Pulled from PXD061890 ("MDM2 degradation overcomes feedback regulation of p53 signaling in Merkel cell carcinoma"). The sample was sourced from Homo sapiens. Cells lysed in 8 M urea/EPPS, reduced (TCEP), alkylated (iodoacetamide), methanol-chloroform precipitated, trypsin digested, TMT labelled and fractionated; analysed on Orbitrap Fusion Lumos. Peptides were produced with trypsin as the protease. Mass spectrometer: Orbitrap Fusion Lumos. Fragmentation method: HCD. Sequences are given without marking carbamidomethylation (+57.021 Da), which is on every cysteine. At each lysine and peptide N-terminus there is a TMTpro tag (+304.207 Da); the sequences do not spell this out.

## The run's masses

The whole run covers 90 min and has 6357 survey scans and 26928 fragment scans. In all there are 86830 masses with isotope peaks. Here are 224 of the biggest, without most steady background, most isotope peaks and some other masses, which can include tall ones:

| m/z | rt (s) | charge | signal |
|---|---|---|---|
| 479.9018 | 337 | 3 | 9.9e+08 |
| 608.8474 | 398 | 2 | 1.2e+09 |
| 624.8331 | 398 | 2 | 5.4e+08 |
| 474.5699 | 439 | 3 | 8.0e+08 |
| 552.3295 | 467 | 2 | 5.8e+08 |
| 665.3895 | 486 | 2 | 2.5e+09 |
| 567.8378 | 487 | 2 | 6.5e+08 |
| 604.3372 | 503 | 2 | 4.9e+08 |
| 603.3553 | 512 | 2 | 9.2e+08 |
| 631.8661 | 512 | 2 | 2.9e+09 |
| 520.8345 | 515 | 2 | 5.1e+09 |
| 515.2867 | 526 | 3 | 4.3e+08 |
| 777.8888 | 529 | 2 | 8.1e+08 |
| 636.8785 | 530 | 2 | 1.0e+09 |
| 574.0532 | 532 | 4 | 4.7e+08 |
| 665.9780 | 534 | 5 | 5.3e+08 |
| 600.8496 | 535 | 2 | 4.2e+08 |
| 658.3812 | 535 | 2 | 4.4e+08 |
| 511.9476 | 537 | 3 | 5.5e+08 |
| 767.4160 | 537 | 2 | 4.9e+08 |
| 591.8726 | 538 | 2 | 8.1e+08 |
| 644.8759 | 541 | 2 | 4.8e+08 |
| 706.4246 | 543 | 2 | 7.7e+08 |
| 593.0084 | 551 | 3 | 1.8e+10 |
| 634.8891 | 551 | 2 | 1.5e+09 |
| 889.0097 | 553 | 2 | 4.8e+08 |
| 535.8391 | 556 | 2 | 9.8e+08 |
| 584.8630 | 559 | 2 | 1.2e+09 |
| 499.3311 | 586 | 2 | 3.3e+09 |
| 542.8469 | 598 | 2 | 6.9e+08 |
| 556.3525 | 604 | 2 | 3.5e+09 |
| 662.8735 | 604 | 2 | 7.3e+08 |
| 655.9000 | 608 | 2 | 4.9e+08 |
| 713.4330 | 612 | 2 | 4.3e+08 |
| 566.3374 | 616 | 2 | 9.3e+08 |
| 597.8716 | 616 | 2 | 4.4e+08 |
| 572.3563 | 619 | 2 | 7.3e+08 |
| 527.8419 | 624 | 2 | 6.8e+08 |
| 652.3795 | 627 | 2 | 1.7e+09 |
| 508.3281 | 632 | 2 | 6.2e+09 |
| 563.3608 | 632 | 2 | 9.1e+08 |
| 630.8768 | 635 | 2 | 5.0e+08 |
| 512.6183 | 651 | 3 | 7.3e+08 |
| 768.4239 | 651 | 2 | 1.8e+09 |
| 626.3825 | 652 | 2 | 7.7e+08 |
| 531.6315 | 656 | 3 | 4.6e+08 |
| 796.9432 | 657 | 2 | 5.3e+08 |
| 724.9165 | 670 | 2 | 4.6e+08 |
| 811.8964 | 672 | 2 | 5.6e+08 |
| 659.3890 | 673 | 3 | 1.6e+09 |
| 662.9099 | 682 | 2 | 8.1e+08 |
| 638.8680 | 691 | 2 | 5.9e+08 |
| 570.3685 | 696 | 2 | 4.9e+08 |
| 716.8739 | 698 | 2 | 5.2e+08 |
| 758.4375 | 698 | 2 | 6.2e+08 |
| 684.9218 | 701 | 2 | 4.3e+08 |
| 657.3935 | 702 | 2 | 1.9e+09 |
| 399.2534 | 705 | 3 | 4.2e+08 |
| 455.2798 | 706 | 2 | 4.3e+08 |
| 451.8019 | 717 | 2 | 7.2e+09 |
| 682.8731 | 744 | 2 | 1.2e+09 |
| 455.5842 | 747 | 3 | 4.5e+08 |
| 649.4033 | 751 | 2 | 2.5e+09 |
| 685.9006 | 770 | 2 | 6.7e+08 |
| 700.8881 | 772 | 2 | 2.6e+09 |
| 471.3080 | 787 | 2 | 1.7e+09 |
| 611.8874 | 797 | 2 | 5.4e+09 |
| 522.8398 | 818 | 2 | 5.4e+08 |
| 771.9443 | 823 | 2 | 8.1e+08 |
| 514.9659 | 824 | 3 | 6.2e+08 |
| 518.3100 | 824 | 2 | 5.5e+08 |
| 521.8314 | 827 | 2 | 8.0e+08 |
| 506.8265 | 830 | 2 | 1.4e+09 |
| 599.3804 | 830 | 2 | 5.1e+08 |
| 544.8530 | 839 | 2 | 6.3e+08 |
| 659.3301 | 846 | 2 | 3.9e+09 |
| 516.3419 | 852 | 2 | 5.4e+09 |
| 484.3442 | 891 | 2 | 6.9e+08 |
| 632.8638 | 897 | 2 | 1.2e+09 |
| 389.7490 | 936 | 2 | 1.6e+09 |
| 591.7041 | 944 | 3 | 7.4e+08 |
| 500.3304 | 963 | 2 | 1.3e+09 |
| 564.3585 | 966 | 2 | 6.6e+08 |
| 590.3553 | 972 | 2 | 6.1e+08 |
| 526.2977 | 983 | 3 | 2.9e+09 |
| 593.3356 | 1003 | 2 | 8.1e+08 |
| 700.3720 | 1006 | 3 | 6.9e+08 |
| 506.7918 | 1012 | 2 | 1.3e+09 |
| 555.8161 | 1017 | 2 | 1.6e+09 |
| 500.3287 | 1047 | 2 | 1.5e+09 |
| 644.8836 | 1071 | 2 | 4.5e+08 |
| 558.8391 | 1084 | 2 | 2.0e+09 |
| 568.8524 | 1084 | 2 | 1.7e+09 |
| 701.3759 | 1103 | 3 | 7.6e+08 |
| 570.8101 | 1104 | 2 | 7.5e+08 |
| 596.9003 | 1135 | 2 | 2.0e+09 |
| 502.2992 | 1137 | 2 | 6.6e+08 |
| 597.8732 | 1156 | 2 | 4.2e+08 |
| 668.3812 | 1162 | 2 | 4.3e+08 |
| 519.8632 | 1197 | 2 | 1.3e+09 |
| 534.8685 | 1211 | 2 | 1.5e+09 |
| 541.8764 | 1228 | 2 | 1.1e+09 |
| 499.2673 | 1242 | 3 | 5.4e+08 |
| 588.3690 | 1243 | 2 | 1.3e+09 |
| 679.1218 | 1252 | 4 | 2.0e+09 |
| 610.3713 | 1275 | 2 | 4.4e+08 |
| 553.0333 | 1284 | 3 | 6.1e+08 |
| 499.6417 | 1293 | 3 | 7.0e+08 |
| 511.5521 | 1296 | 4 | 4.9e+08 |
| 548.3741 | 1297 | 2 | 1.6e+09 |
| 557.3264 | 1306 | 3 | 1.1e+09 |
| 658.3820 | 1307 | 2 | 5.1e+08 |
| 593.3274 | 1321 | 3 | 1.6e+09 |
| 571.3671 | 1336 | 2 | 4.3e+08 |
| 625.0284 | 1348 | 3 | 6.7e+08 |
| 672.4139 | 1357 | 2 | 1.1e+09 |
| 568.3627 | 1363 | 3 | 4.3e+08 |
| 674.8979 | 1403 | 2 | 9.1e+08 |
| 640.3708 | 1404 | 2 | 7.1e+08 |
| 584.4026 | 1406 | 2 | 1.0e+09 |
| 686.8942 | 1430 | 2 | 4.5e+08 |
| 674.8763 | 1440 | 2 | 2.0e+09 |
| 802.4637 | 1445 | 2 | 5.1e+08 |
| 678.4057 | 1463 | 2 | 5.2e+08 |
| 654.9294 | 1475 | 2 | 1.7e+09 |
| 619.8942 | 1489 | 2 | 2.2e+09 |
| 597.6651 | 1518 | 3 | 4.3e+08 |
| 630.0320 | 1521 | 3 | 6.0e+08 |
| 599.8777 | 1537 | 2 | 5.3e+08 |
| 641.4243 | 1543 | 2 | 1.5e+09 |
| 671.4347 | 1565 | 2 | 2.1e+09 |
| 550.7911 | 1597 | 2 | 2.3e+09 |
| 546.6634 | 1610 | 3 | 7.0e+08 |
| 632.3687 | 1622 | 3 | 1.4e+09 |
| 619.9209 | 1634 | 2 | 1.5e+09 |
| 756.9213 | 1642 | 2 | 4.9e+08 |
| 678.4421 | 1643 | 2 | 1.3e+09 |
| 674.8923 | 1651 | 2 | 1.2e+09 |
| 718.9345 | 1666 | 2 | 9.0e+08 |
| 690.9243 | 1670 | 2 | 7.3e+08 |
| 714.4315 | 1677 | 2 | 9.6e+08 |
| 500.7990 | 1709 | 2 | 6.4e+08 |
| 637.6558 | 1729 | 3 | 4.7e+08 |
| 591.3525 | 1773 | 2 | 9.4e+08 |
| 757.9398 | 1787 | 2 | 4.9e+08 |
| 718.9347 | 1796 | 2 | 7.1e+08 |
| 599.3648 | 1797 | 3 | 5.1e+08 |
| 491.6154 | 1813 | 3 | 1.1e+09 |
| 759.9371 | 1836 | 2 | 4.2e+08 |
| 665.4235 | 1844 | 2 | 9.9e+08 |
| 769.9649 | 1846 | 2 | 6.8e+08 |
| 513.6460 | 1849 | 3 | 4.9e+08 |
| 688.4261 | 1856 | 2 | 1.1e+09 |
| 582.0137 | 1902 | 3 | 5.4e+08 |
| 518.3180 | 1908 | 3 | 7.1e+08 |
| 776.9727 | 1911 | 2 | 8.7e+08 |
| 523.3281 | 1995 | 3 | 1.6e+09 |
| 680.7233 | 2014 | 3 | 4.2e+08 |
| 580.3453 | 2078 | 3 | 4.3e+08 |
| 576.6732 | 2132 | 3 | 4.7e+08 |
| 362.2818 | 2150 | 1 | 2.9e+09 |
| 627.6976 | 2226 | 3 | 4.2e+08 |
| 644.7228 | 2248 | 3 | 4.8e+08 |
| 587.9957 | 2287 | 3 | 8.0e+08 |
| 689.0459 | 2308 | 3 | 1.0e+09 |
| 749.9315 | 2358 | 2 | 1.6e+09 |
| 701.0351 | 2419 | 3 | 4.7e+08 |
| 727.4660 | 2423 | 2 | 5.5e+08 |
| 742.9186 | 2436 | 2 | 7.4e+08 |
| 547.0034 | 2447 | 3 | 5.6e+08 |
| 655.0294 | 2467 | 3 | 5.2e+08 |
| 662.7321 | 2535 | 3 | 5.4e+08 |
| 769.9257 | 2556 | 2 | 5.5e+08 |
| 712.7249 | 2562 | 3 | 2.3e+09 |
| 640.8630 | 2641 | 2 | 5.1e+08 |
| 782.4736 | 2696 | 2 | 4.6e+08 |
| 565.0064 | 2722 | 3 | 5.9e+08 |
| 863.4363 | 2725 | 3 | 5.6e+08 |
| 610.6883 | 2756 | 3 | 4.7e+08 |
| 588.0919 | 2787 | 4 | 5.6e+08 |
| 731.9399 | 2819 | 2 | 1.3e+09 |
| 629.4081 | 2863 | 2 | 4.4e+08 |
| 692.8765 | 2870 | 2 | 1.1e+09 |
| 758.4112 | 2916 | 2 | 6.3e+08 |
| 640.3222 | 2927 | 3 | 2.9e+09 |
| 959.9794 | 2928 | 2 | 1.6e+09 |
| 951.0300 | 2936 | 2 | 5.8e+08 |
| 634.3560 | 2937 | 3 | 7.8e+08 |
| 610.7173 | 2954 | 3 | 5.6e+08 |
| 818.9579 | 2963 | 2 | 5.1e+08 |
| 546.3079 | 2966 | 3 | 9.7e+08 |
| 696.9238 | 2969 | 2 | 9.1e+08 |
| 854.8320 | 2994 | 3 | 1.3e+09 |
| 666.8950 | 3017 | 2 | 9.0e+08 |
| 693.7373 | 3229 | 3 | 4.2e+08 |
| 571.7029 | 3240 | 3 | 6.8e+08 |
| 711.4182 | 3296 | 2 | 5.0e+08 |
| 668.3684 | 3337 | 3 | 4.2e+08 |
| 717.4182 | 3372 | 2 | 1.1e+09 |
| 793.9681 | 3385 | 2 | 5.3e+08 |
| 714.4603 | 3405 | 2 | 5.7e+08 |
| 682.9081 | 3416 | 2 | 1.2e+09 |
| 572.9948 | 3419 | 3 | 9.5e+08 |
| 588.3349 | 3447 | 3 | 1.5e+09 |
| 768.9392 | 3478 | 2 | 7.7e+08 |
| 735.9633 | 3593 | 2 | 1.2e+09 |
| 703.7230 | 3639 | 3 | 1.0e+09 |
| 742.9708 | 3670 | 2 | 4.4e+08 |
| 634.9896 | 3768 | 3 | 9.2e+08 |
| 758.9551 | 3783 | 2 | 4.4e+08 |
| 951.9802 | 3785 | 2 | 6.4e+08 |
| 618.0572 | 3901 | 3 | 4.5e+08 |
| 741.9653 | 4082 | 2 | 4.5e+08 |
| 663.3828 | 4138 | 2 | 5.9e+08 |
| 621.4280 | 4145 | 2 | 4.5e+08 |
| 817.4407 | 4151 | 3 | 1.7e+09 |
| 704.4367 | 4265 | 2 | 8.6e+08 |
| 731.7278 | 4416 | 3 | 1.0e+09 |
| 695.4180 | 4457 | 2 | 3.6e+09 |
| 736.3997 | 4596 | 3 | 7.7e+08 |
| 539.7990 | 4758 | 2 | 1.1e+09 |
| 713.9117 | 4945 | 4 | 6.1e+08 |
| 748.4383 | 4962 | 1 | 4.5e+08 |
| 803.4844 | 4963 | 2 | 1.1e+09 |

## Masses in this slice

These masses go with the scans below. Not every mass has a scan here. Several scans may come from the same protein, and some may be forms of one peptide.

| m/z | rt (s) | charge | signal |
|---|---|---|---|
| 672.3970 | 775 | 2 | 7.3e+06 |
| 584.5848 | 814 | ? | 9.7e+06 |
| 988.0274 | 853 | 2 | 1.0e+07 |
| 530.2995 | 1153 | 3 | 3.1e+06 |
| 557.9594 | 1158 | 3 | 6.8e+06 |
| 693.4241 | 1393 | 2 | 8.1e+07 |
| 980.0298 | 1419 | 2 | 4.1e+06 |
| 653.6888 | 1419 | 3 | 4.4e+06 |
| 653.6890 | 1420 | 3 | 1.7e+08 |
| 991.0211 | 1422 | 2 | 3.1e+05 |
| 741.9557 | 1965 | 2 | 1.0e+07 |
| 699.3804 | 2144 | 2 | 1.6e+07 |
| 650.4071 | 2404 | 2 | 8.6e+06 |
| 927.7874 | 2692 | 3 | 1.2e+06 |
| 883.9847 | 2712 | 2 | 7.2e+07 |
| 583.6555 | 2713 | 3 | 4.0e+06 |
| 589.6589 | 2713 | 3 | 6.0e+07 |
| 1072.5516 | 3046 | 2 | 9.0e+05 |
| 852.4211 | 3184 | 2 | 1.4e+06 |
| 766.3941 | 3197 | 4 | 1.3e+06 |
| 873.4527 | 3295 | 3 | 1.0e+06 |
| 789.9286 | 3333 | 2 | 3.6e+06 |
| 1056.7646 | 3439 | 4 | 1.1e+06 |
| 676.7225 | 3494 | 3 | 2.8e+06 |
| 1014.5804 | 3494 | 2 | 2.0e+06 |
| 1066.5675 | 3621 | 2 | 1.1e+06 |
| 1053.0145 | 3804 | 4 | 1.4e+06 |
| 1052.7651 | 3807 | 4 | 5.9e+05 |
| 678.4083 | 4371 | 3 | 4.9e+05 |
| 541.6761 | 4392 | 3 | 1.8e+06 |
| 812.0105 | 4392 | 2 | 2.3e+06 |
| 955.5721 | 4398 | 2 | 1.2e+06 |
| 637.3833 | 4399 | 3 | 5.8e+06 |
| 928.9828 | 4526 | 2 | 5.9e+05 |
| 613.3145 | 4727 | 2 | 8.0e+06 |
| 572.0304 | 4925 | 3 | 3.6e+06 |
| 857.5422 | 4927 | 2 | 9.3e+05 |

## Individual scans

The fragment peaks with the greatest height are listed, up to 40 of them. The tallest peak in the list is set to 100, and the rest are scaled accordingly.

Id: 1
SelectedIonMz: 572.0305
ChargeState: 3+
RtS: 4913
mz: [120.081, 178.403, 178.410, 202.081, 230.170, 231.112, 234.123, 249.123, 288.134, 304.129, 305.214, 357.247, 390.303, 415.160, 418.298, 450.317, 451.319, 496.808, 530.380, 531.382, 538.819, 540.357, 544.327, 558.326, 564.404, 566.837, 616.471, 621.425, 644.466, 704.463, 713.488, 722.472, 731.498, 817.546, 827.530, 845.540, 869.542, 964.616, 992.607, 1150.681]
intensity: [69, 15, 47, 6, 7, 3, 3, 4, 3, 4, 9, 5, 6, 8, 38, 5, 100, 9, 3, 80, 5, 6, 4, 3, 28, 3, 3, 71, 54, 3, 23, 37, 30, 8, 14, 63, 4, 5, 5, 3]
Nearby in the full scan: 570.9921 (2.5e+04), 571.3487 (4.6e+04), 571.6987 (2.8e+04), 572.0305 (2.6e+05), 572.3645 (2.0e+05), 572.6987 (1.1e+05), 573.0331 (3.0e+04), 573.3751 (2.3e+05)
Likeliest peptide: LLLSNFTGLK, probability 0.99
From: Prolyl 3-hydroxylase OGFOD1 (OGFOD1, Q8N543)
Peaks accounted for:
451.319	y1
564.404	y2
621.425	y3
722.472	y4
869.542	y5
418.298	b1
531.382	b2
644.466	b3
731.498	b4
845.540	b5
992.607	b6
1150.681	b8
704.463	y4-H2O
713.488	b4-H2O
827.530	b5-H2O
390.303	a1
616.471	a3
817.546	a5
964.616	a6
202.081	int(SN)
231.112	int(FT-H2O)
249.123	int(FT)
120.081	immonium F
305.214	whole tag

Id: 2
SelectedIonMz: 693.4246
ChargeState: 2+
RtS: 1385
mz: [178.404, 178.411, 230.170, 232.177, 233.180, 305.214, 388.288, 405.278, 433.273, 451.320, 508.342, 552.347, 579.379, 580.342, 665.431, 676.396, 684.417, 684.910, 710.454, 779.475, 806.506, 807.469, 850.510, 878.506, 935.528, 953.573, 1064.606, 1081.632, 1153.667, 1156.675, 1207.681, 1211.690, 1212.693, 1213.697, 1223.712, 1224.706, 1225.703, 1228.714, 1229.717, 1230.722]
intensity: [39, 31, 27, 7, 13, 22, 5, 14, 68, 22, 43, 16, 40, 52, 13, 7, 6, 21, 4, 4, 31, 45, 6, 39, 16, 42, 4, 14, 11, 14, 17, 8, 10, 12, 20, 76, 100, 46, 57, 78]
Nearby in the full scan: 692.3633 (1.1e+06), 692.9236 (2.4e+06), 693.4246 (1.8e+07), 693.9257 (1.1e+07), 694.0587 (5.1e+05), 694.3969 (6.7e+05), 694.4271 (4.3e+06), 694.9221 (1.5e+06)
Likeliest peptide: QFLNAGK, probability 0.98
From: Biliverdin reductase A (BLVRA, P53004)
Peaks accounted for:
451.320	y1
508.342	y2
579.379	y3
806.506	y5
953.573	y6
433.273	b1
580.342	b2
807.469	b4
878.506	b5
935.528	b6
676.396	b3-NH3
405.278	a1
552.347	a2
665.431	a3
779.475	a4
850.510	a5
684.417	p-H2O^2
684.910	p-NH3^2
305.214	whole tag

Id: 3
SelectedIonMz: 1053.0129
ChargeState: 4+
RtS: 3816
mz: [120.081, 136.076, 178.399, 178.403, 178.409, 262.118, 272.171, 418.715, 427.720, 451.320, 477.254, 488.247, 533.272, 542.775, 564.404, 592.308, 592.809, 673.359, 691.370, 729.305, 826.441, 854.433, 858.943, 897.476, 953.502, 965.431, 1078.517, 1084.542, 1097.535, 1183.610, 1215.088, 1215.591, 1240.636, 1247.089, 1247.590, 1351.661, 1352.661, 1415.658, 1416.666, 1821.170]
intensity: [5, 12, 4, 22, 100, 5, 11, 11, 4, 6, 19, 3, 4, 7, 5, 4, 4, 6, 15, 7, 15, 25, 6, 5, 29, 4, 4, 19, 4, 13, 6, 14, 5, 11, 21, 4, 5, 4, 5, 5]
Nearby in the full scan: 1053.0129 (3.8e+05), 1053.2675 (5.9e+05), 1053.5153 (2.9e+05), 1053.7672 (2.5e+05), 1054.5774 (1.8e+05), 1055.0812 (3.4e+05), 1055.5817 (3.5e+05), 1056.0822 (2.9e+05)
Likeliest peptide: NANSYVMVGTFN[Deamidated]LPSDGSAVDVHINM[Oxidation]EQAPIQSEPR, probability 0.50; alternatively NANSYVMVGTFNLPSDGSAVDVHINM[Oxidation]EQAPIQSEPR as its M+1 isotope, probability 0.35
The extra dalton could be deamidation or an isotope peak.
From: Large proline-rich protein BAG6 (BAG6, P46379)
Peaks accounted for (first sequence):
272.171	y2
488.247	y4
826.441	y7
897.476	y8
1415.658	y12
1097.535	y20^2
1247.089	y23^2
691.370	b4
854.433	b5
953.502	b6
1084.542	b7
1183.610	b8
1240.636	b9
1351.661	y12-CH4SO
1215.088	y23-CH4SO^2
673.359	b4-H2O
120.081	immonium F
136.076	immonium Y
1215.591	y23-CH4SO^2 isotope
1247.590	y23^2 isotope
1352.661	y12-CH4SO isotope
1416.666	y12 isotope

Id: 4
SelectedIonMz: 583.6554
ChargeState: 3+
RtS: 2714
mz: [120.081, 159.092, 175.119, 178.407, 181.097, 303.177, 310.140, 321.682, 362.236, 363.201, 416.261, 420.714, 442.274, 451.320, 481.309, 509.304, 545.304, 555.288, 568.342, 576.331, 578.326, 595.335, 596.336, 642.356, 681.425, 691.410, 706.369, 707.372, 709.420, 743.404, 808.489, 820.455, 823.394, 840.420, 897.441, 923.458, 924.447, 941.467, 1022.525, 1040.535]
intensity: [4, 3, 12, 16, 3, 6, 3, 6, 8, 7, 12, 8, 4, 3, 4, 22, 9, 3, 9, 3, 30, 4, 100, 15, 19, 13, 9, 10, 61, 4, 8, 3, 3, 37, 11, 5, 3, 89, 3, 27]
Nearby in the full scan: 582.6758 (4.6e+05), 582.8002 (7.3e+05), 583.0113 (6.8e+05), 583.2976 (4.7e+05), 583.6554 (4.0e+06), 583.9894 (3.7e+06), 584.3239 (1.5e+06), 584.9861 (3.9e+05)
Likeliest peptide: GFSIVTD[Dehydrated]TPELQR, probability 0.45; alternatively GFSIVTDT[Dehydrated]PELQR, probability 0.45
Same sequence; the site is what is uncertain.
From: Isoform 2 of Nebulette (NEBL, O76041-2)
Peaks accounted for (first sequence):
175.119	y1
303.177	y2
416.261	y3
545.304	y4
642.356	y5
321.682	y5^2
743.404	y6
840.420	y7
420.714	y7^2
941.467	y8
1040.535	y9
362.236	b1
509.304	b2
596.336	b3
709.420	b4
808.489	b5
363.201	y6-H2O^2
823.394	y7-NH3
923.458	y8-H2O
924.447	y8-NH3
1022.525	y9-H2O
578.326	b3-H2O
691.410	b4-H2O
481.309	a2
568.342	a3
681.425	a4
120.081	immonium F

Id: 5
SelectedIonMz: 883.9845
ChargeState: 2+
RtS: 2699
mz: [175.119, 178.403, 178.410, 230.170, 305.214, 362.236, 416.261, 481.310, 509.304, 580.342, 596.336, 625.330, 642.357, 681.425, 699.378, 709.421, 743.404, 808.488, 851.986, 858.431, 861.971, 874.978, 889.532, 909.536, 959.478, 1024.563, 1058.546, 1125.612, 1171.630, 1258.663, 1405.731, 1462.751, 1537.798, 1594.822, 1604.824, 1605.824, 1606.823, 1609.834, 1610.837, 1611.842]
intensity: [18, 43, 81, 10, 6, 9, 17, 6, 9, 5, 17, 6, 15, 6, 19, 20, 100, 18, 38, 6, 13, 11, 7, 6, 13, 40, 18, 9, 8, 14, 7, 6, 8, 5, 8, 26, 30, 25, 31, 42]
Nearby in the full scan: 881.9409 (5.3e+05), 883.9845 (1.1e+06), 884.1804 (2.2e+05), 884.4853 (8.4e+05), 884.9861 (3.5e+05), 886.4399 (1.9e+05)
Likeliest peptide: GFSIVTDTPELQR, probability 0.99
From: Isoform 2 of Nebulette (NEBL, O76041-2)
Peaks accounted for:
175.119	y1
416.261	y3
642.357	y5
743.404	y6
858.431	y7
959.478	y8
1058.546	y9
1171.630	y10
1258.663	y11
1405.731	y12
362.236	b1
509.304	b2
596.336	b3
709.421	b4
808.488	b5
909.536	b6
1024.563	b7
1125.612	b8
625.330	y5-NH3
481.310	a2
681.425	a4
874.978	p-H2O^2
305.214	whole tag

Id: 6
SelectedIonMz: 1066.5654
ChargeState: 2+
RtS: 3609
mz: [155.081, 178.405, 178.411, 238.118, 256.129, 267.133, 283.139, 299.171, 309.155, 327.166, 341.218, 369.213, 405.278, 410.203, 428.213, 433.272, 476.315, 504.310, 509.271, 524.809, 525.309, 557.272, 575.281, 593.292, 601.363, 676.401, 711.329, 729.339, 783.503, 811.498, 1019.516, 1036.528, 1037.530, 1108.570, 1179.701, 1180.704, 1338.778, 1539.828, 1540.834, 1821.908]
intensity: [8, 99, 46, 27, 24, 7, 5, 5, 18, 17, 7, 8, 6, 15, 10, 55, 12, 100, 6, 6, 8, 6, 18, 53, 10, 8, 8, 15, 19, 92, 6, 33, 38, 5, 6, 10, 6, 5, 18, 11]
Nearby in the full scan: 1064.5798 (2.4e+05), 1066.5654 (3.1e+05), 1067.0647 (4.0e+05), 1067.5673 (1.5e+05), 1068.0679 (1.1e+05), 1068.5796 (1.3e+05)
Likeliest peptide: QAPPLPTGLSASDPGTATF, probability 0.90
From: Isoform 3 of Nuclear factor 1 X-type (NFIX, Q14938-3) (or a close relative)
Peaks accounted for:
267.133	y2
593.292	y6
433.272	b1
504.310	b2
601.363	b3
811.498	b5
1179.701	b9
1539.828	b13
575.281	y6-H2O
405.278	a1
476.315	a2
783.503	a5
155.081	int(PG)
238.118	int(PTG-H2O)
256.129	int(PTG)
327.166	int(PGTA)
369.213	int(LPTG)
428.213	int(PGTAT)

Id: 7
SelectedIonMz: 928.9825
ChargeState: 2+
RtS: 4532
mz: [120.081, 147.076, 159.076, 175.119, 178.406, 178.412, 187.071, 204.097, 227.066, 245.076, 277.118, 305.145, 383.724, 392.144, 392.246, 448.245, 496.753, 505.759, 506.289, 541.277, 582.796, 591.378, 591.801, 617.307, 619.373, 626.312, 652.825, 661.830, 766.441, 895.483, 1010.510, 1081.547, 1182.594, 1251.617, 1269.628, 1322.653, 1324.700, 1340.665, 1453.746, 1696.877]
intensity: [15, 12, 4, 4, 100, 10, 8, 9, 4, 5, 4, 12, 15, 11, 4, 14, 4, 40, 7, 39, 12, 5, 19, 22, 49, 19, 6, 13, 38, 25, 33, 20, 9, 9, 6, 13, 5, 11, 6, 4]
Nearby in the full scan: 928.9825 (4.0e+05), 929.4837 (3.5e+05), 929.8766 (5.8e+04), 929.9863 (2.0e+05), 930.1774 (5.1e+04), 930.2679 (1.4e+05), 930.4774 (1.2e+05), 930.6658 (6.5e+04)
Likeliest peptide: SNLFEDATSALVTGQ, probability 0.99
From: UV excision repair protein RAD23 homolog B (RAD23B, P54727)
Peaks accounted for:
147.076	y1
204.097	y2
305.145	y3
392.246	b1
506.289	b2
619.373	b3
766.441	b4
895.483	b5
1010.510	b6
1081.547	b7
1182.594	b8
1269.628	b9
1340.665	b10
1453.746	b11
187.071	y2-NH3
1251.617	b9-H2O
1322.653	b10-H2O
591.378	a3
159.076	int(SA)
227.066	int(ED-H2O)
245.076	int(ED)
277.118	int(FE)
392.144	int(FED)
120.081	immonium F

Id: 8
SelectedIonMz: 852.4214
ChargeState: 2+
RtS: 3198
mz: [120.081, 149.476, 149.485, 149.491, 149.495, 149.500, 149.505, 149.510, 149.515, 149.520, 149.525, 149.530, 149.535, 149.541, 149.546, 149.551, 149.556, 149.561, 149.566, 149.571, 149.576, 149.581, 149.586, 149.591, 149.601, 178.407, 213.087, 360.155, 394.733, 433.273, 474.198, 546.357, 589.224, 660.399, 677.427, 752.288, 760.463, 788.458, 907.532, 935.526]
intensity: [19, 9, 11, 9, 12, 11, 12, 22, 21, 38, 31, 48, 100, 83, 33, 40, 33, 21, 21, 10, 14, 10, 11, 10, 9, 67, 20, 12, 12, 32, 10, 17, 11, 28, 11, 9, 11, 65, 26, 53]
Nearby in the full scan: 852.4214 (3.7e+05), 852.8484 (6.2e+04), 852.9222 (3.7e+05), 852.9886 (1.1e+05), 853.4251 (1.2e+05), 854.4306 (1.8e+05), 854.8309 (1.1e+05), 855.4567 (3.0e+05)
Likeliest peptide: QLNQFPDFNNY, probability 0.99
From: Transportin-2 (TNPO2, O14787)
Peaks accounted for:
433.273	b1
546.357	b2
660.399	b3
788.458	b4
935.526	b5
752.288	y6-NH3
760.463	a4
907.532	a5
360.155	int(FPD)
474.198	int(PDFN)
120.081	immonium F

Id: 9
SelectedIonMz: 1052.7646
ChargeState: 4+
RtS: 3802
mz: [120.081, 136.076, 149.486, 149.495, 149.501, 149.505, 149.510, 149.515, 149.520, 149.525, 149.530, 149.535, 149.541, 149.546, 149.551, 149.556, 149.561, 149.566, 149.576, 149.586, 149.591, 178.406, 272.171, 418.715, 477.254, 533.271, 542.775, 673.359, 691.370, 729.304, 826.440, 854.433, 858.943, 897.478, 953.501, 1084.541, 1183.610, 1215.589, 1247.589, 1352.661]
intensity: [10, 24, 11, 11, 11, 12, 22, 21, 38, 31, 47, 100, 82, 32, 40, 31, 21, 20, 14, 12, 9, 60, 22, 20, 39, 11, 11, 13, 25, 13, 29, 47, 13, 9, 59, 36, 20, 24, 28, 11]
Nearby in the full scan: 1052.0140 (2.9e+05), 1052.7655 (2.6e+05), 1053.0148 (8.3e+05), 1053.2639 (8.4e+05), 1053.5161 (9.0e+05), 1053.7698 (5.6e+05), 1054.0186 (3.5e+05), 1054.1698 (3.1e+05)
Likeliest peptide: NANSYVMVGTFNLPSDGSAVDVHINM[Oxidation]EQAPIQSEPR, probability 0.60
From: Large proline-rich protein BAG6 (BAG6, P46379), if the peptide is right
Peaks accounted for:
272.171	y2
826.440	y7
897.478	y8
691.370	b4
854.433	b5
953.501	b6
1084.541	b7
1183.610	b8
673.359	b4-H2O
120.081	immonium F
136.076	immonium Y

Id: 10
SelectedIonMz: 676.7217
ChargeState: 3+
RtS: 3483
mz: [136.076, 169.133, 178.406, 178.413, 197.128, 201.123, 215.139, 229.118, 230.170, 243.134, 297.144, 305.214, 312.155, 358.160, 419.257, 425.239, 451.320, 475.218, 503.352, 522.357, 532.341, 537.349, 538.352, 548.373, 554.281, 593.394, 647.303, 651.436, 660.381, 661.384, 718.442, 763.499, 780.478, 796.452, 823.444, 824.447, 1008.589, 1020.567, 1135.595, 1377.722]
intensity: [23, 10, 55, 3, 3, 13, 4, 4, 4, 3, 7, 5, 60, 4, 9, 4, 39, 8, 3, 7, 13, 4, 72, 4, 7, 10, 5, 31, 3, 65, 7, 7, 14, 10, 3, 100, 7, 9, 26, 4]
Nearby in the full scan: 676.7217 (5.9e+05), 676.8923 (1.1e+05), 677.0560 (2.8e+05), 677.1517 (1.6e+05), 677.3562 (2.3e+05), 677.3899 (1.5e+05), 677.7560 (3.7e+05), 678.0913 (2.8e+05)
Likeliest peptide: NIEYPVDLEISK, probability 0.99
From: Ubiquitin carboxyl-terminal hydrolase 10 (USP10, Q14694)
Peaks accounted for:
451.320	y1
538.352	y2
651.436	y3
780.478	y4
1008.589	y6
419.257	b1
532.341	b2
661.384	b3
824.447	b4
1020.567	b6
1135.595	b7
1377.722	b9
796.452	y11-H2O^2
169.133	int(PV-CO)
197.128	int(PV)
201.123	int(IS)
215.139	int(IE-CO)
229.118	int(DL)
243.134	int(IE)
312.155	int(PVD)
358.160	int(DLE)
425.239	int(PVDL)
475.218	int(YPVD)
554.281	int(PVDLE)
136.076	immonium Y
305.214	whole tag

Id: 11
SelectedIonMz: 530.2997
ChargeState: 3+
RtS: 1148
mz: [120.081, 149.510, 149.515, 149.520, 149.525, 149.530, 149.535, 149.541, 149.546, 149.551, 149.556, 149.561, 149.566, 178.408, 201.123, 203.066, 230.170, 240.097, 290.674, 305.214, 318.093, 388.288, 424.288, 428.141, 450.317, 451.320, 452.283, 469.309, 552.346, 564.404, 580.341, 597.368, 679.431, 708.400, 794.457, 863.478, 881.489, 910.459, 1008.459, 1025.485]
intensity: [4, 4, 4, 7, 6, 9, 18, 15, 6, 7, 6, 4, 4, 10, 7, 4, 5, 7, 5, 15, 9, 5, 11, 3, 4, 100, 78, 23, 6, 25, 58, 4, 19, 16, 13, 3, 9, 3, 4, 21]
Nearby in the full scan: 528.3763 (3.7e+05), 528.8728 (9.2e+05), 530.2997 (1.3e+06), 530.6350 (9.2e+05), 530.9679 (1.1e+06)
Likeliest peptide: FQQSDDLK, probability 0.99
From: Prolyl 3-hydroxylase OGFOD1 (OGFOD1, Q8N543)
Peaks accounted for:
451.320	y1
564.404	y2
679.431	y3
794.457	y4
881.489	y5
452.283	b1
580.341	b2
708.400	b3
910.459	b5
1025.485	b6
863.478	y5-H2O
1008.459	b6-NH3
424.288	a1
552.346	a2
203.066	int(SD)
318.093	int(SDD)
120.081	immonium F
305.214	whole tag

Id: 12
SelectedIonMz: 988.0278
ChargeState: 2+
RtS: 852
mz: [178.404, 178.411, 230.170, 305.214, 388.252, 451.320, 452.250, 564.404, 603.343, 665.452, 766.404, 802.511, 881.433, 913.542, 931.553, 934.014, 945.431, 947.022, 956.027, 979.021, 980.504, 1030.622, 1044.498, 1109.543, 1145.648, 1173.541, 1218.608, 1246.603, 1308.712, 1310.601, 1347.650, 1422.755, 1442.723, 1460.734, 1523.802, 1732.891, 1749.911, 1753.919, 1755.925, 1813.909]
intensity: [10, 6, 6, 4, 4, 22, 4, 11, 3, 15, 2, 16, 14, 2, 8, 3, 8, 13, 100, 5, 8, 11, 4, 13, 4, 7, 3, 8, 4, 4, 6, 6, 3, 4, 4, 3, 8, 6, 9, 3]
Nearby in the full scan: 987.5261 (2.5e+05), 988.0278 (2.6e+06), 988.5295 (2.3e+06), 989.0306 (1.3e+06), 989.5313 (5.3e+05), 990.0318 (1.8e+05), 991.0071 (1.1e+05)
Likeliest peptide: M[Oxidation]TNYDVEHTIK, probability 0.99
From: Annexin A6 (ANXA6, P08133)
Peaks accounted for:
451.320	y1
564.404	y2
665.452	y3
802.511	y4
931.553	y5
1030.622	y6
1145.648	y7
1308.712	y8
1422.755	y9
1523.802	y10
452.250	b1
945.431	b5
1044.498	b6
1173.541	b7
1310.601	b8
913.542	y5-H2O
603.343	b3-CH4SO
766.404	b4-CH4SO
881.433	b5-CH4SO
980.504	b6-CH4SO
1109.543	b7-CH4SO
1246.603	b8-CH4SO
1347.650	b9-CH4SO
1460.734	b10-CH4SO
956.027	p-CH4SO^2
979.021	p-H2O^2
305.214	whole tag

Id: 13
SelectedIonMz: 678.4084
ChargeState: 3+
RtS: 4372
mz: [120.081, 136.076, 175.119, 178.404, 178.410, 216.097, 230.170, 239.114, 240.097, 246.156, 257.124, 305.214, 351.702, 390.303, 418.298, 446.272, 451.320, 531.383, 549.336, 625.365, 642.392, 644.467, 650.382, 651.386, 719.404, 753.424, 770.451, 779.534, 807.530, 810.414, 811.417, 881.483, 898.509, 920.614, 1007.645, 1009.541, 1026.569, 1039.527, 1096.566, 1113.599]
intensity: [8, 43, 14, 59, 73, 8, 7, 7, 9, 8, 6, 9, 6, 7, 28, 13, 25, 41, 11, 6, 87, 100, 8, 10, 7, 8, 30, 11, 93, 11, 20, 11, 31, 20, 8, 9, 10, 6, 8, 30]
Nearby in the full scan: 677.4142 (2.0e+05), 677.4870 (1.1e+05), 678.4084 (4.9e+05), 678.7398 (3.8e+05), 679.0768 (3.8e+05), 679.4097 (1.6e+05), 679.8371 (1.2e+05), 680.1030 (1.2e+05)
Likeliest peptide: ILLYISQQQPVTVAR, probability 0.99
From: FK506-binding protein 15 (FKBP15, Q5T1M5)
Peaks accounted for:
175.119	y1
246.156	y2
446.272	y4
642.392	y6
770.451	y7
898.509	y8
1026.569	y9
1113.599	y10
418.298	b1
531.383	b2
644.467	b3
807.530	b4
920.614	b5
1007.645	b6
625.365	y6-NH3
753.424	y7-NH3
881.483	y8-NH3
1009.541	y9-NH3
1096.566	y10-NH3
390.303	a1
779.534	a4
216.097	int(SQ)
257.124	int(QQ)
136.076	immonium Y
305.214	whole tag

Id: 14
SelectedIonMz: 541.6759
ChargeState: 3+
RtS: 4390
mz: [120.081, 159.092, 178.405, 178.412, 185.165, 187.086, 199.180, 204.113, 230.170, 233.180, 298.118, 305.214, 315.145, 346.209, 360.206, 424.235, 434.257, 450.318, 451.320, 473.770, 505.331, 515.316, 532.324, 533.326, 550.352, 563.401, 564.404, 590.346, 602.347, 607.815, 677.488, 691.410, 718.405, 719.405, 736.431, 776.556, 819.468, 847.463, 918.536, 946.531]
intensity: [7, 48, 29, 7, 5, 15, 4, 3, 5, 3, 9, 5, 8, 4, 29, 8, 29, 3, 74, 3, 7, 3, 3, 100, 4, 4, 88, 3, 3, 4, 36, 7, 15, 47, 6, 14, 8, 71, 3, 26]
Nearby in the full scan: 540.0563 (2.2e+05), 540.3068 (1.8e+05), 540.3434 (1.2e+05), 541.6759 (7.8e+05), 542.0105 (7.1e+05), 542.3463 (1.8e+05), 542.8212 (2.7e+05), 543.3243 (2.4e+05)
Likeliest peptide: EVWQVILK, probability 0.99
From: Insulin receptor substrate 1 (IRS1, P35568)
Peaks accounted for:
451.320	y1
564.404	y2
677.488	y3
776.556	y4
434.257	b1
533.326	b2
719.405	b3
847.463	b4
946.531	b5
515.316	b2-H2O
505.331	a2
691.410	a3
819.468	a4
918.536	a5
315.145	int(WQ)
159.092	immonium W
305.214	whole tag

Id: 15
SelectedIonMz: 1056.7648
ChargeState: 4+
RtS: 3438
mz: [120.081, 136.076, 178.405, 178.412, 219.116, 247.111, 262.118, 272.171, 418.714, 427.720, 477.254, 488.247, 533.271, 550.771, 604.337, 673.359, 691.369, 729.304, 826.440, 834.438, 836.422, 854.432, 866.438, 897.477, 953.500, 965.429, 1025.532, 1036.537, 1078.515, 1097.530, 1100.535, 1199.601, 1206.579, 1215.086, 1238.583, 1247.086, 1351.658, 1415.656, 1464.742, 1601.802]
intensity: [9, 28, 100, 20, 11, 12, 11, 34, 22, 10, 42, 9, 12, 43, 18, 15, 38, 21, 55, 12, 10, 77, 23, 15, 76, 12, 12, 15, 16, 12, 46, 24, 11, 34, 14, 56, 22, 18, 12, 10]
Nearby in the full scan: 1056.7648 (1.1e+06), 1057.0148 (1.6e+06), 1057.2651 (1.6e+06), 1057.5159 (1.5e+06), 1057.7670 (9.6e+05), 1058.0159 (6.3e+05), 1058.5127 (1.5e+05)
Likeliest peptide: NANSYVM[Oxidation]VGTFNLPSDGSAVDVHINM[Oxidation]EQAPIQSEPR, probability 0.90
From: Large proline-rich protein BAG6 (BAG6, P46379)
Peaks accounted for:
272.171	y2
488.247	y4
826.440	y7
897.477	y8
1025.532	y9
1415.656	y12
1097.530	y20^2
1247.086	y23^2
604.337	b3
691.369	b4
854.432	b5
953.500	b6
1100.535	b7
1199.601	b8
1351.658	y12-CH4SO
1464.742	y13-CH4SO
1601.802	y14-CH4SO
1215.086	y23-CH4SO^2
1238.583	y23-NH3^2
673.359	b4-H2O
836.422	b5-H2O
1036.537	b7-CH4SO
219.116	int(VM[Oxidation]-CO)
247.111	int(VM[Oxidation])
262.118	int(FN)
120.081	immonium F
136.076	immonium Y

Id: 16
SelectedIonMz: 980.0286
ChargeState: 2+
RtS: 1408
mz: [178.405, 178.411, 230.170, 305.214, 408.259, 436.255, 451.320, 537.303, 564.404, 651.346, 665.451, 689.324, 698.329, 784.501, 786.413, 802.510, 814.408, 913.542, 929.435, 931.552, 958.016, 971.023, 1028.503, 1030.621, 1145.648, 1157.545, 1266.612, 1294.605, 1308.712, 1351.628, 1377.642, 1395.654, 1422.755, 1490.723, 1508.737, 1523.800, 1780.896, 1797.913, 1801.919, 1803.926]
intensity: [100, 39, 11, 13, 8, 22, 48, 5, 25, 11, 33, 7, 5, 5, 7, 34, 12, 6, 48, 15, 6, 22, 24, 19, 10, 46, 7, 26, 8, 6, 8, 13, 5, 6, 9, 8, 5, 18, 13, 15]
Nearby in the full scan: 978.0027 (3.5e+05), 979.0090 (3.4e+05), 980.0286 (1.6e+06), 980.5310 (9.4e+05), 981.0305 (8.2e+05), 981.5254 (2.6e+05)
Compared with scan 12, this peptide measures about 16.00 Da lighter. Shared peaks include scan 12's y3, y4, y5, y6, y7, y8, y9 and y10. Moved by the same mass: that scan's b1 to 436.255, b5 to 929.435, b6 to 1028.503, b7 to 1157.545, b8 to 1294.605.
Likeliest peptide: MTNYDVEHTIK, probability 0.99
From: Annexin A6 (ANXA6, P08133)
Peaks accounted for:
451.320	y1
564.404	y2
665.451	y3
802.510	y4
931.552	y5
1030.621	y6
1145.648	y7
1308.712	y8
1422.755	y9
1523.800	y10
436.255	b1
537.303	b2
651.346	b3
814.408	b4
929.435	b5
1028.503	b6
1157.545	b7
1294.605	b8
1395.654	b9
698.329	b9^2
1508.737	b10
784.501	y4-H2O
913.542	y5-H2O
1377.642	b9-H2O
689.324	b9-H2O^2
1490.723	b10-H2O
408.259	a1
786.413	a4
1266.612	a8
971.023	p-H2O^2
305.214	whole tag

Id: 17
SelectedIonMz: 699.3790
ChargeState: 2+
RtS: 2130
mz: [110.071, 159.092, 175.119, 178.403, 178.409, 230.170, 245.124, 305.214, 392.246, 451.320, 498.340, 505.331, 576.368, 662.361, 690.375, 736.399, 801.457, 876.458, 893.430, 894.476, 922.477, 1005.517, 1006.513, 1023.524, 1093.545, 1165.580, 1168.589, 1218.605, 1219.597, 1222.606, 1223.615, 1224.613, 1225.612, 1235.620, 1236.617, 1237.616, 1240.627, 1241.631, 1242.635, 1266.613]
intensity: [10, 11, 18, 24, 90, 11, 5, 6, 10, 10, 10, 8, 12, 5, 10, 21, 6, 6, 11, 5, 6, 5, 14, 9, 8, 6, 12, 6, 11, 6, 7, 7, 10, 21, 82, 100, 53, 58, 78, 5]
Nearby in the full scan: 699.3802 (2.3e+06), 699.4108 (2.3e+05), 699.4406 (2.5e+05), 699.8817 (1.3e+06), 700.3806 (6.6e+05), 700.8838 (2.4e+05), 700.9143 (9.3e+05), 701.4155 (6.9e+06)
Likeliest peptide: SIACWTLSR, probability 0.99
From: Transportin-2 (TNPO2, O14787)
Peaks accounted for:
175.119	y1
662.361	y5
893.430	y7
1006.513	y8
392.246	b1
505.331	b2
576.368	b3
736.399	b4
922.477	b5
1023.524	b6
245.124	y2-NH3
1005.517	b6-H2O
690.375	p-H2O^2
159.092	immonium W
305.214	whole tag

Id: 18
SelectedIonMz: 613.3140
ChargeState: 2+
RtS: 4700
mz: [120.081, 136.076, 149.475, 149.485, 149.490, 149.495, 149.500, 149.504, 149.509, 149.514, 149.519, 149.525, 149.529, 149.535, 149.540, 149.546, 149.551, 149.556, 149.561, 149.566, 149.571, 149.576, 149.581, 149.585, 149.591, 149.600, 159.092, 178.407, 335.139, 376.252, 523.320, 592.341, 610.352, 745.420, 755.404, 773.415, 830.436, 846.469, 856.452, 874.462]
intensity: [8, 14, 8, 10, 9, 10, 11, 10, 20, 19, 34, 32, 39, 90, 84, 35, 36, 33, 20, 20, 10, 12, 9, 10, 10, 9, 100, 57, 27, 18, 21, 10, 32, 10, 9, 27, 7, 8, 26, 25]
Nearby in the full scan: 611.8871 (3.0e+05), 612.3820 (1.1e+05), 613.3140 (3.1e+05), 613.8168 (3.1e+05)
Likeliest peptide: AFSYTWF, probability 0.98
From: Isoform 3 of Nuclear factor 1 X-type (NFIX, Q14938-3) (or a close relative)
Peaks accounted for:
376.252	b1
523.320	b2
610.352	b3
773.415	b4
874.462	b5
592.341	b3-H2O
755.404	b4-H2O
856.452	b5-H2O
745.420	a4
846.469	a5
120.081	immonium F
136.076	immonium Y
159.092	immonium W

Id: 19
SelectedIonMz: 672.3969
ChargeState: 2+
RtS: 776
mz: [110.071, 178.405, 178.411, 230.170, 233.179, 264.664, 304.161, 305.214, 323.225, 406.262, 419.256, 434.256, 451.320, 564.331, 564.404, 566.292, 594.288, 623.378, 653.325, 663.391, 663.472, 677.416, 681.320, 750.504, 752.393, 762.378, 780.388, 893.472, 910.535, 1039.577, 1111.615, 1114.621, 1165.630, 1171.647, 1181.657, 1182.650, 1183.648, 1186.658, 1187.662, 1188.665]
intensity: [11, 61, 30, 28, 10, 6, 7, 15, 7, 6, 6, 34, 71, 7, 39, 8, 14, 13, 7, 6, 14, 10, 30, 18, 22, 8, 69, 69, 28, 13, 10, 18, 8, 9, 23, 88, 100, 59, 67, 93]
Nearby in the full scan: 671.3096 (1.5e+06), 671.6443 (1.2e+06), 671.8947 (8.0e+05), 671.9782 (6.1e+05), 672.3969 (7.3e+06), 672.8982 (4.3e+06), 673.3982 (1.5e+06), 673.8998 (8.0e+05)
Likeliest peptide: no peptide assigned

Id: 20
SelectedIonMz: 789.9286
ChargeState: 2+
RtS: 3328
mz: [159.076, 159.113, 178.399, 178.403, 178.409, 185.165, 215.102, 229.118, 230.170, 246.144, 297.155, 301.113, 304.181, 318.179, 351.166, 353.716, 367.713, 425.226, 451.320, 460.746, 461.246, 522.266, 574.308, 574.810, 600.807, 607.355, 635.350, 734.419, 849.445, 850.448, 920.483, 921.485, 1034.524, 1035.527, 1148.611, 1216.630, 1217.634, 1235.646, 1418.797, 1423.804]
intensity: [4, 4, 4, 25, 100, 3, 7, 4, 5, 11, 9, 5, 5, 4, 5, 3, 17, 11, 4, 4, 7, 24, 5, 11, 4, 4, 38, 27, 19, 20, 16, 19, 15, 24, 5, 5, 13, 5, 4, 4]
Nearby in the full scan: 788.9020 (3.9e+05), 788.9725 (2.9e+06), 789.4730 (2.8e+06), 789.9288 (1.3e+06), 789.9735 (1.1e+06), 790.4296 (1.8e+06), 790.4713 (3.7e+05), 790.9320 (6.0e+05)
Likeliest peptide: GCIVDANLSVLN, probability 0.99
From: Small ribosomal subunit protein eS6 (RPS6, P62753)
Peaks accounted for:
246.144	y2
522.266	b2
635.350	b3
734.419	b4
849.445	b5
920.483	b6
1034.524	b7
229.118	y2-NH3
1216.630	b9-H2O
607.355	a3
301.113	int(DAN)
850.448	b5 isotope

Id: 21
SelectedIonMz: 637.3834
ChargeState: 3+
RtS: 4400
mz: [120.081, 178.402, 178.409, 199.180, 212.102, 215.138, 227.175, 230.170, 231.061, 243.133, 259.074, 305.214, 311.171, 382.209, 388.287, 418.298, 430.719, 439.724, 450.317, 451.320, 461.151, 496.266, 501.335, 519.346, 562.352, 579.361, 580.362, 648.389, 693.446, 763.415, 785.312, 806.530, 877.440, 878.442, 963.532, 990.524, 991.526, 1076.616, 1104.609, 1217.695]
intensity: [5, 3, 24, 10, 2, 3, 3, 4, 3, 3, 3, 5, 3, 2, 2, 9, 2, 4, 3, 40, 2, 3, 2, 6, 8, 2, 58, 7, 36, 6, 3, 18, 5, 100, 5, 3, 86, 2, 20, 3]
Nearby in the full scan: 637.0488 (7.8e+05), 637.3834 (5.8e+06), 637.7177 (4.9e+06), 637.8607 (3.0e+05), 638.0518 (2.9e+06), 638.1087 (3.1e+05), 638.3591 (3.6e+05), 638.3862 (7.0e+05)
Likeliest peptide: LTEDDLILLEK, probability 0.99
From: Phospholipase A-2-activating protein (PLAA, Q9Y263)
Peaks accounted for:
451.320	y1
580.362	y2
693.446	y3
806.530	y4
418.298	b1
519.346	b2
648.389	b3
763.415	b4
878.442	b5
991.526	b6
1104.609	b7
1217.695	b8
562.352	y2-H2O
501.335	b2-H2O
963.532	a6
1076.616	a7
199.180	int(LI-CO)
215.138	int(LE-CO)
227.175	int(LI)
231.061	int(DD)
243.133	int(LE)
461.151	int(TEDD)
305.214	whole tag

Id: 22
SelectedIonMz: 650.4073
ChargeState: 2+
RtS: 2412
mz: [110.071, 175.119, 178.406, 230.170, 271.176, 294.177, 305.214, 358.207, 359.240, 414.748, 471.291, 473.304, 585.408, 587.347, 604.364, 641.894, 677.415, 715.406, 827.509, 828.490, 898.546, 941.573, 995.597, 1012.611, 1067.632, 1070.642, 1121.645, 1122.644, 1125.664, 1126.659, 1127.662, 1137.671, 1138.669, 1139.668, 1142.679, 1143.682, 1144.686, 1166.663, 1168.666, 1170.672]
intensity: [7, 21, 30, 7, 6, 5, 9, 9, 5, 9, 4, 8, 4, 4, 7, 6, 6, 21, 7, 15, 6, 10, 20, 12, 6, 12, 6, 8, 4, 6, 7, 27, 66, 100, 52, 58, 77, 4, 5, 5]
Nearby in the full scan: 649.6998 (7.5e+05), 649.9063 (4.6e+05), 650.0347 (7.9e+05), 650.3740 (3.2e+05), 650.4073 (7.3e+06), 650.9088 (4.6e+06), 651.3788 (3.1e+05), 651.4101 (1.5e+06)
Likeliest peptide: PANQLLALR, probability 0.99
From: Phospholipase A-2-activating protein (PLAA, Q9Y263)
Peaks accounted for:
175.119	y1
359.240	y3
585.408	y5
827.509	y7
898.546	y8
473.304	b2
587.347	b3
715.406	b4
828.490	b5
941.573	b6
1012.611	b7
271.176	y2-NH3
641.894	p-NH3^2
305.214	whole tag

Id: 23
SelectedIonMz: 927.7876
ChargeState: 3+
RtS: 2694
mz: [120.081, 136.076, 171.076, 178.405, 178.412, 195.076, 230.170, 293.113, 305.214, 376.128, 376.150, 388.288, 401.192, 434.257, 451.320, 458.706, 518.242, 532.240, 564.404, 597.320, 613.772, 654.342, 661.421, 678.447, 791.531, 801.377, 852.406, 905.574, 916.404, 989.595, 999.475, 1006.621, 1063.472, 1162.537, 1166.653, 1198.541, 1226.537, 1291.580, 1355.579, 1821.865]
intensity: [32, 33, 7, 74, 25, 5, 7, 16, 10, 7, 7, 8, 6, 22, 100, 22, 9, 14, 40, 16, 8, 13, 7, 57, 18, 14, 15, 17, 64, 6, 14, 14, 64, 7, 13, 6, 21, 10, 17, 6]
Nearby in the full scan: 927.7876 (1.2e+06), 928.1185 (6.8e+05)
Likeliest peptide: EYGM[Oxidation]DFYETSACTNLNIK as its M+1 isotope, probability 0.99
From: Ras-related protein Rab-15 (RAB15, P59190)
Peaks accounted for:
451.320	y1
564.404	y2
678.447	y3
791.531	y4
905.574	y5
1006.621	y6
1166.653	y7
434.257	b1
597.320	b2
654.342	b3
801.377	b4
916.404	b5
1063.472	b6
1226.537	b7
1355.579	b8
661.421	y3-NH3
989.595	y6-NH3
852.406	b5-CH4SO
999.475	b6-CH4SO
1162.537	b7-CH4SO
1291.580	b8-CH4SO
1198.541	a7
293.113	int(YE)
376.128	int(CTN)
120.081	immonium F
136.076	immonium Y
305.214	whole tag

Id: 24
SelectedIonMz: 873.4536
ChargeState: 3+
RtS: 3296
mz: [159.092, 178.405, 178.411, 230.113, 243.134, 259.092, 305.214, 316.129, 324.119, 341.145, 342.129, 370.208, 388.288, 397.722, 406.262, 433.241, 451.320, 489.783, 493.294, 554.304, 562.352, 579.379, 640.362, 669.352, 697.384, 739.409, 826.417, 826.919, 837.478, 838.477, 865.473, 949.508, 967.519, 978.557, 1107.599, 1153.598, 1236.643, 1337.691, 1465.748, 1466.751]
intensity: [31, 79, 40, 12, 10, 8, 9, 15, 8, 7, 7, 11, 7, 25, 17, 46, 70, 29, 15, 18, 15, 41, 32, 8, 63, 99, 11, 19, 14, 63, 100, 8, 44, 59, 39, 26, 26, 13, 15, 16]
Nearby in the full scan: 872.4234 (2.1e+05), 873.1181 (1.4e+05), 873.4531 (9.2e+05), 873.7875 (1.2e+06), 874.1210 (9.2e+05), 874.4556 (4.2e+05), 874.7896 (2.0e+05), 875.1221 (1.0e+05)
Likeliest peptide: TSFGPALEETQWEVCQK, probability 0.99
From: Leucine zipper putative tumor suppressor 1 (LZTS1, Q9Y250)
Peaks accounted for:
451.320	y1
579.379	y2
739.409	y3
370.208	y3^2
838.477	y4
967.519	y5
1153.598	y6
406.262	b1
493.294	b2
640.362	b3
697.384	b4
865.473	b6
978.557	b7
1107.599	b8
1236.643	b9
1337.691	b10
1465.748	b11
562.352	y2-NH3
949.508	y5-H2O
837.478	a6
230.113	int(TQ)
243.134	int(LE)
259.092	int(EE)
316.129	int(WE)
159.092	immonium W
305.214	whole tag
1466.751	b11 isotope

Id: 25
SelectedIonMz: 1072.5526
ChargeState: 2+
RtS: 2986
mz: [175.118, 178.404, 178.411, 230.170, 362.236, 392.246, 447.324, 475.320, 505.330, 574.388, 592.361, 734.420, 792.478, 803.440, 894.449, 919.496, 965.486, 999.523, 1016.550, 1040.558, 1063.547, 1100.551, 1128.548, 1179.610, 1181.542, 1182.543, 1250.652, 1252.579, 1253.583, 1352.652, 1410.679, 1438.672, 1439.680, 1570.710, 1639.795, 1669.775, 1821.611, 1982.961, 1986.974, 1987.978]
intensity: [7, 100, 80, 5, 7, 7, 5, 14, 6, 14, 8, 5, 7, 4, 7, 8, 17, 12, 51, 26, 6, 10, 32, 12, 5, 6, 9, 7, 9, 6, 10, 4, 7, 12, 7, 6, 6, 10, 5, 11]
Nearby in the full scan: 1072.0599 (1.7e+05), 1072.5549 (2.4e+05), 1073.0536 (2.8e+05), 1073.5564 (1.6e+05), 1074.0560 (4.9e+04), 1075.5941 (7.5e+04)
Likeliest peptide: GLVCCAYPPGAFVSVSR, probability 0.99
From: Phospholipase A-2-activating protein (PLAA, Q9Y263)
Peaks accounted for:
175.118	y1
919.496	y9
1016.550	y10
1179.610	y11
1250.652	y12
1410.679	y13
1570.710	y14
1669.775	y15
362.236	b1
475.320	b2
574.388	b3
734.420	b4
894.449	b5
965.486	b6
1128.548	b7
999.523	y10-NH3
447.324	a2
1100.551	a7
1063.547	p-H2O^2

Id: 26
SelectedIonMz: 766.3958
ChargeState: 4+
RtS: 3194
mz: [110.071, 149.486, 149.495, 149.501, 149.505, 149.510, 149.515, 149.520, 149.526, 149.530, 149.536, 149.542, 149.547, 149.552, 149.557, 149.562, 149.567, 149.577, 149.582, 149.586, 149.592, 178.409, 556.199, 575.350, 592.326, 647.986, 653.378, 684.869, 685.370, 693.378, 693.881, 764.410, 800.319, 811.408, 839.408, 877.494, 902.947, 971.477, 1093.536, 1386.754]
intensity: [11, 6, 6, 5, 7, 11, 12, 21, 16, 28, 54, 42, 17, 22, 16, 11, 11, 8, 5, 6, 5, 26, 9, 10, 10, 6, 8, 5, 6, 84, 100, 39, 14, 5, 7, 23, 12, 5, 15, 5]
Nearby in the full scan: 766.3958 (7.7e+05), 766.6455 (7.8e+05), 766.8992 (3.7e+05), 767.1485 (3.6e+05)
Likeliest peptide: not identified
Some peaks fit a peptide that may have been co-isolated: TADTAIPFHSTDDPPRPTFDSLLSR [z=4] - y5 575.350, b3 592.326, b4 693.378, b5 764.410, b6 877.494

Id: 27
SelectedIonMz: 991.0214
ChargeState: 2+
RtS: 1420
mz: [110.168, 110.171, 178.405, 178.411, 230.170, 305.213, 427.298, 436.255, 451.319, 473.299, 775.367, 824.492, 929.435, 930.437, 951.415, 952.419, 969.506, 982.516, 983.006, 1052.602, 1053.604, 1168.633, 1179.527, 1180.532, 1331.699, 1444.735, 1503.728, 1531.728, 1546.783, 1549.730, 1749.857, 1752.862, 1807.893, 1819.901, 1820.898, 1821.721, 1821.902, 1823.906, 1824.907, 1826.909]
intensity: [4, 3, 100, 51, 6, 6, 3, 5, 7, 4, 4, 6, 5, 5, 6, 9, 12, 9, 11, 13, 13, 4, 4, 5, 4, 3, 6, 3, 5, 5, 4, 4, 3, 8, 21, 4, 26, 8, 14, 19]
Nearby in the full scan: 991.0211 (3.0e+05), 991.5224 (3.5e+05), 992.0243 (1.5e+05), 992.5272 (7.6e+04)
Likeliest peptide: MTNYDVEHTIK + a sodium ion in place of a proton (+21.982 Da) (site open), probability 0.40
From: Annexin A6 (ANXA6, P08133), if the peptide is right
Peaks accounted for:
451.319	y1
1052.602	y6
1444.735	y9
436.255	b1
929.435	b5
1179.527	b7
305.213	whole tag
930.437	b5 isotope
1053.604	y6 isotope
1180.532	b7 isotope

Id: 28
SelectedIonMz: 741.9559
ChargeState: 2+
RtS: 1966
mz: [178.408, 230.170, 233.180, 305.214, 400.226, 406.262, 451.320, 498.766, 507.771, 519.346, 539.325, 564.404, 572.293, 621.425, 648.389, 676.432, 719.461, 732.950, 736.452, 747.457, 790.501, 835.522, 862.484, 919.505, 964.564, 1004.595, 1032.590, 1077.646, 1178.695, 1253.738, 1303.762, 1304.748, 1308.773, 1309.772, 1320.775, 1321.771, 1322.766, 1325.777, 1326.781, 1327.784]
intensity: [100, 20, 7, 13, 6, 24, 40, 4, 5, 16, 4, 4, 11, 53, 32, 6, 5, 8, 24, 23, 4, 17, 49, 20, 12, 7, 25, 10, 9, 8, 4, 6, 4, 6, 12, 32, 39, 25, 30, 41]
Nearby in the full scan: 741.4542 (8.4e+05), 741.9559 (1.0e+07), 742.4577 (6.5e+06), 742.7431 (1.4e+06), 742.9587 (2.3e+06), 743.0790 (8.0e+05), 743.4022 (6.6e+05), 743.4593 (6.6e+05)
Likeliest peptide: TIEVDGIK, probability 0.99
From: Ras-related protein Rab-15 (RAB15, P59190)
Peaks accounted for:
451.320	y1
564.404	y2
621.425	y3
736.452	y4
835.522	y5
964.564	y6
1077.646	y7
539.325	y7^2
406.262	b1
519.346	b2
648.389	b3
747.457	b4
862.484	b5
919.505	b6
1032.590	b7
719.461	a4
1004.595	a7
732.950	p-H2O^2
305.214	whole tag

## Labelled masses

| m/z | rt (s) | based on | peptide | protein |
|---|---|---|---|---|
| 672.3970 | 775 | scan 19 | not assigned | - |
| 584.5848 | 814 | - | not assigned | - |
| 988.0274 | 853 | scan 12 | M[Oxidation]TNYDVEHTIK | ANXA6 |
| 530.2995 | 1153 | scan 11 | FQQSDDLK | OGFOD1 |
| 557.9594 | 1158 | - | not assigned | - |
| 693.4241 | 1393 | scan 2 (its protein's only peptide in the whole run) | QFLNAGK | BLVRA (rests on one peptide) |
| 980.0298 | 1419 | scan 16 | MTNYDVEHTIK | ANXA6 |
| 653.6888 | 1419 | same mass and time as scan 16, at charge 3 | MTNYDVEHTIK | ANXA6 |
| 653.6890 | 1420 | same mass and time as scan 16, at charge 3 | MTNYDVEHTIK | ANXA6 |
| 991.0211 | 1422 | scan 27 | MTNYDVEHTIK and a sodium ion in place of a proton (+21.982 Da), position not fixed by the fragments (only a guess) | ANXA6, if the peptide is right |
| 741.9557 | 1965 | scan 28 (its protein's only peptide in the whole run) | TIEVDGIK | RAB15 (rests on one peptide) |
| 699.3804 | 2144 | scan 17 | SIACWTLSR | TNPO2 |
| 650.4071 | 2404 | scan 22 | PANQLLALR | PLAA |
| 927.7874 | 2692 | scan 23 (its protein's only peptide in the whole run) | EYGM[Oxidation]DFYETSACTNLNIK as its M+1 isotope | RAB15 (rests on one peptide) |
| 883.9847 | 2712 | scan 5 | GFSIVTDTPELQR | NEBL |
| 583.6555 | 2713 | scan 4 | GFSIVTD[Dehydrated]TPELQR (site uncertain) | NEBL |
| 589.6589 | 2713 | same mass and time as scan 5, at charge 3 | GFSIVTDTPELQR | NEBL |
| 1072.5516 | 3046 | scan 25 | GLVCCAYPPGAFVSVSR | PLAA |
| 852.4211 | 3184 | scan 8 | QLNQFPDFNNY | TNPO2 |
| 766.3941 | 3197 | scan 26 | not assigned | - |
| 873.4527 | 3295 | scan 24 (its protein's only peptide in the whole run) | TSFGPALEETQWEVCQK | LZTS1 (rests on one peptide) |
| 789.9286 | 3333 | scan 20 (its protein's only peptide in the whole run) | GCIVDANLSVLN | RPS6 (rests on one peptide) |
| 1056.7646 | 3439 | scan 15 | NANSYVM[Oxidation]VGTFNLPSDGSAVDVHINM[Oxidation]EQAPIQSEPR | BAG6 |
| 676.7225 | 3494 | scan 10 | NIEYPVDLEISK | USP10 |
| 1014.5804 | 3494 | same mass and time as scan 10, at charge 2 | NIEYPVDLEISK | USP10 |
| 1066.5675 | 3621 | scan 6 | QAPPLPTGLSASDPGTATF | NFIX (or a close relative) |
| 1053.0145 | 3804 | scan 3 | NANSYVMVGTFN[Deamidated]LPSDGSAVDVHINM[Oxidation]EQAPIQSEPR (uncertain) | BAG6 |
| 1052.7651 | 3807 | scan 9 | NANSYVMVGTFNLPSDGSAVDVHINM[Oxidation]EQAPIQSEPR (uncertain) | BAG6, if the peptide is right |
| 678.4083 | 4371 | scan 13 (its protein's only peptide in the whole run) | ILLYISQQQPVTVAR | FKBP15 (rests on one peptide) |
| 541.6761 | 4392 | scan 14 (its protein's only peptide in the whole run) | EVWQVILK | IRS1 (rests on one peptide) |
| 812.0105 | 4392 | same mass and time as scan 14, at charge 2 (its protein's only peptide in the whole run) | EVWQVILK | IRS1 (rests on one peptide) |
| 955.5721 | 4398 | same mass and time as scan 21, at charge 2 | LTEDDLILLEK | PLAA |
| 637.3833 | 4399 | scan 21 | LTEDDLILLEK | PLAA |
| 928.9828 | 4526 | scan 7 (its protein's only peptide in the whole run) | SNLFEDATSALVTGQ | RAD23B (rests on one peptide) |
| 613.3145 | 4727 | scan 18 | AFSYTWF | NFIX (or a close relative) |
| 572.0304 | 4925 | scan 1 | LLLSNFTGLK | OGFOD1 |
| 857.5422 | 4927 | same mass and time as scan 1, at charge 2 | LLLSNFTGLK | OGFOD1 |

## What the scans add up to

- Scans 1 and 11: 2 peptides of Prolyl 3-hydroxylase OGFOD1 (OGFOD1, Q8N543). These scans cover residues 98-105 and 355-364 of its 542 residues.
- Scans 6 and 18: 2 peptides of Isoform 3 of Nuclear factor 1 X-type (NFIX, Q14938-3). These scans cover residues 25-31 and 423-441 of its 441 residues. Each could also come from a close relative.
- Scans 8 and 17: 2 peptides of Transportin-2 (TNPO2, O14787). These scans cover residues 37-47 and 453-461 of its 897 residues.
- Scans 21, 22 and 25: 3 peptides of Phospholipase A-2-activating protein (PLAA, Q9Y263). These scans cover residues 23-39, 568-578 and 653-661 of its 795 residues.
- Scans 23 and 28: 2 peptides of Ras-related protein Rab-15 (RAB15, P59190). These scans cover residues 49-56 and 142-159 of its 212 residues.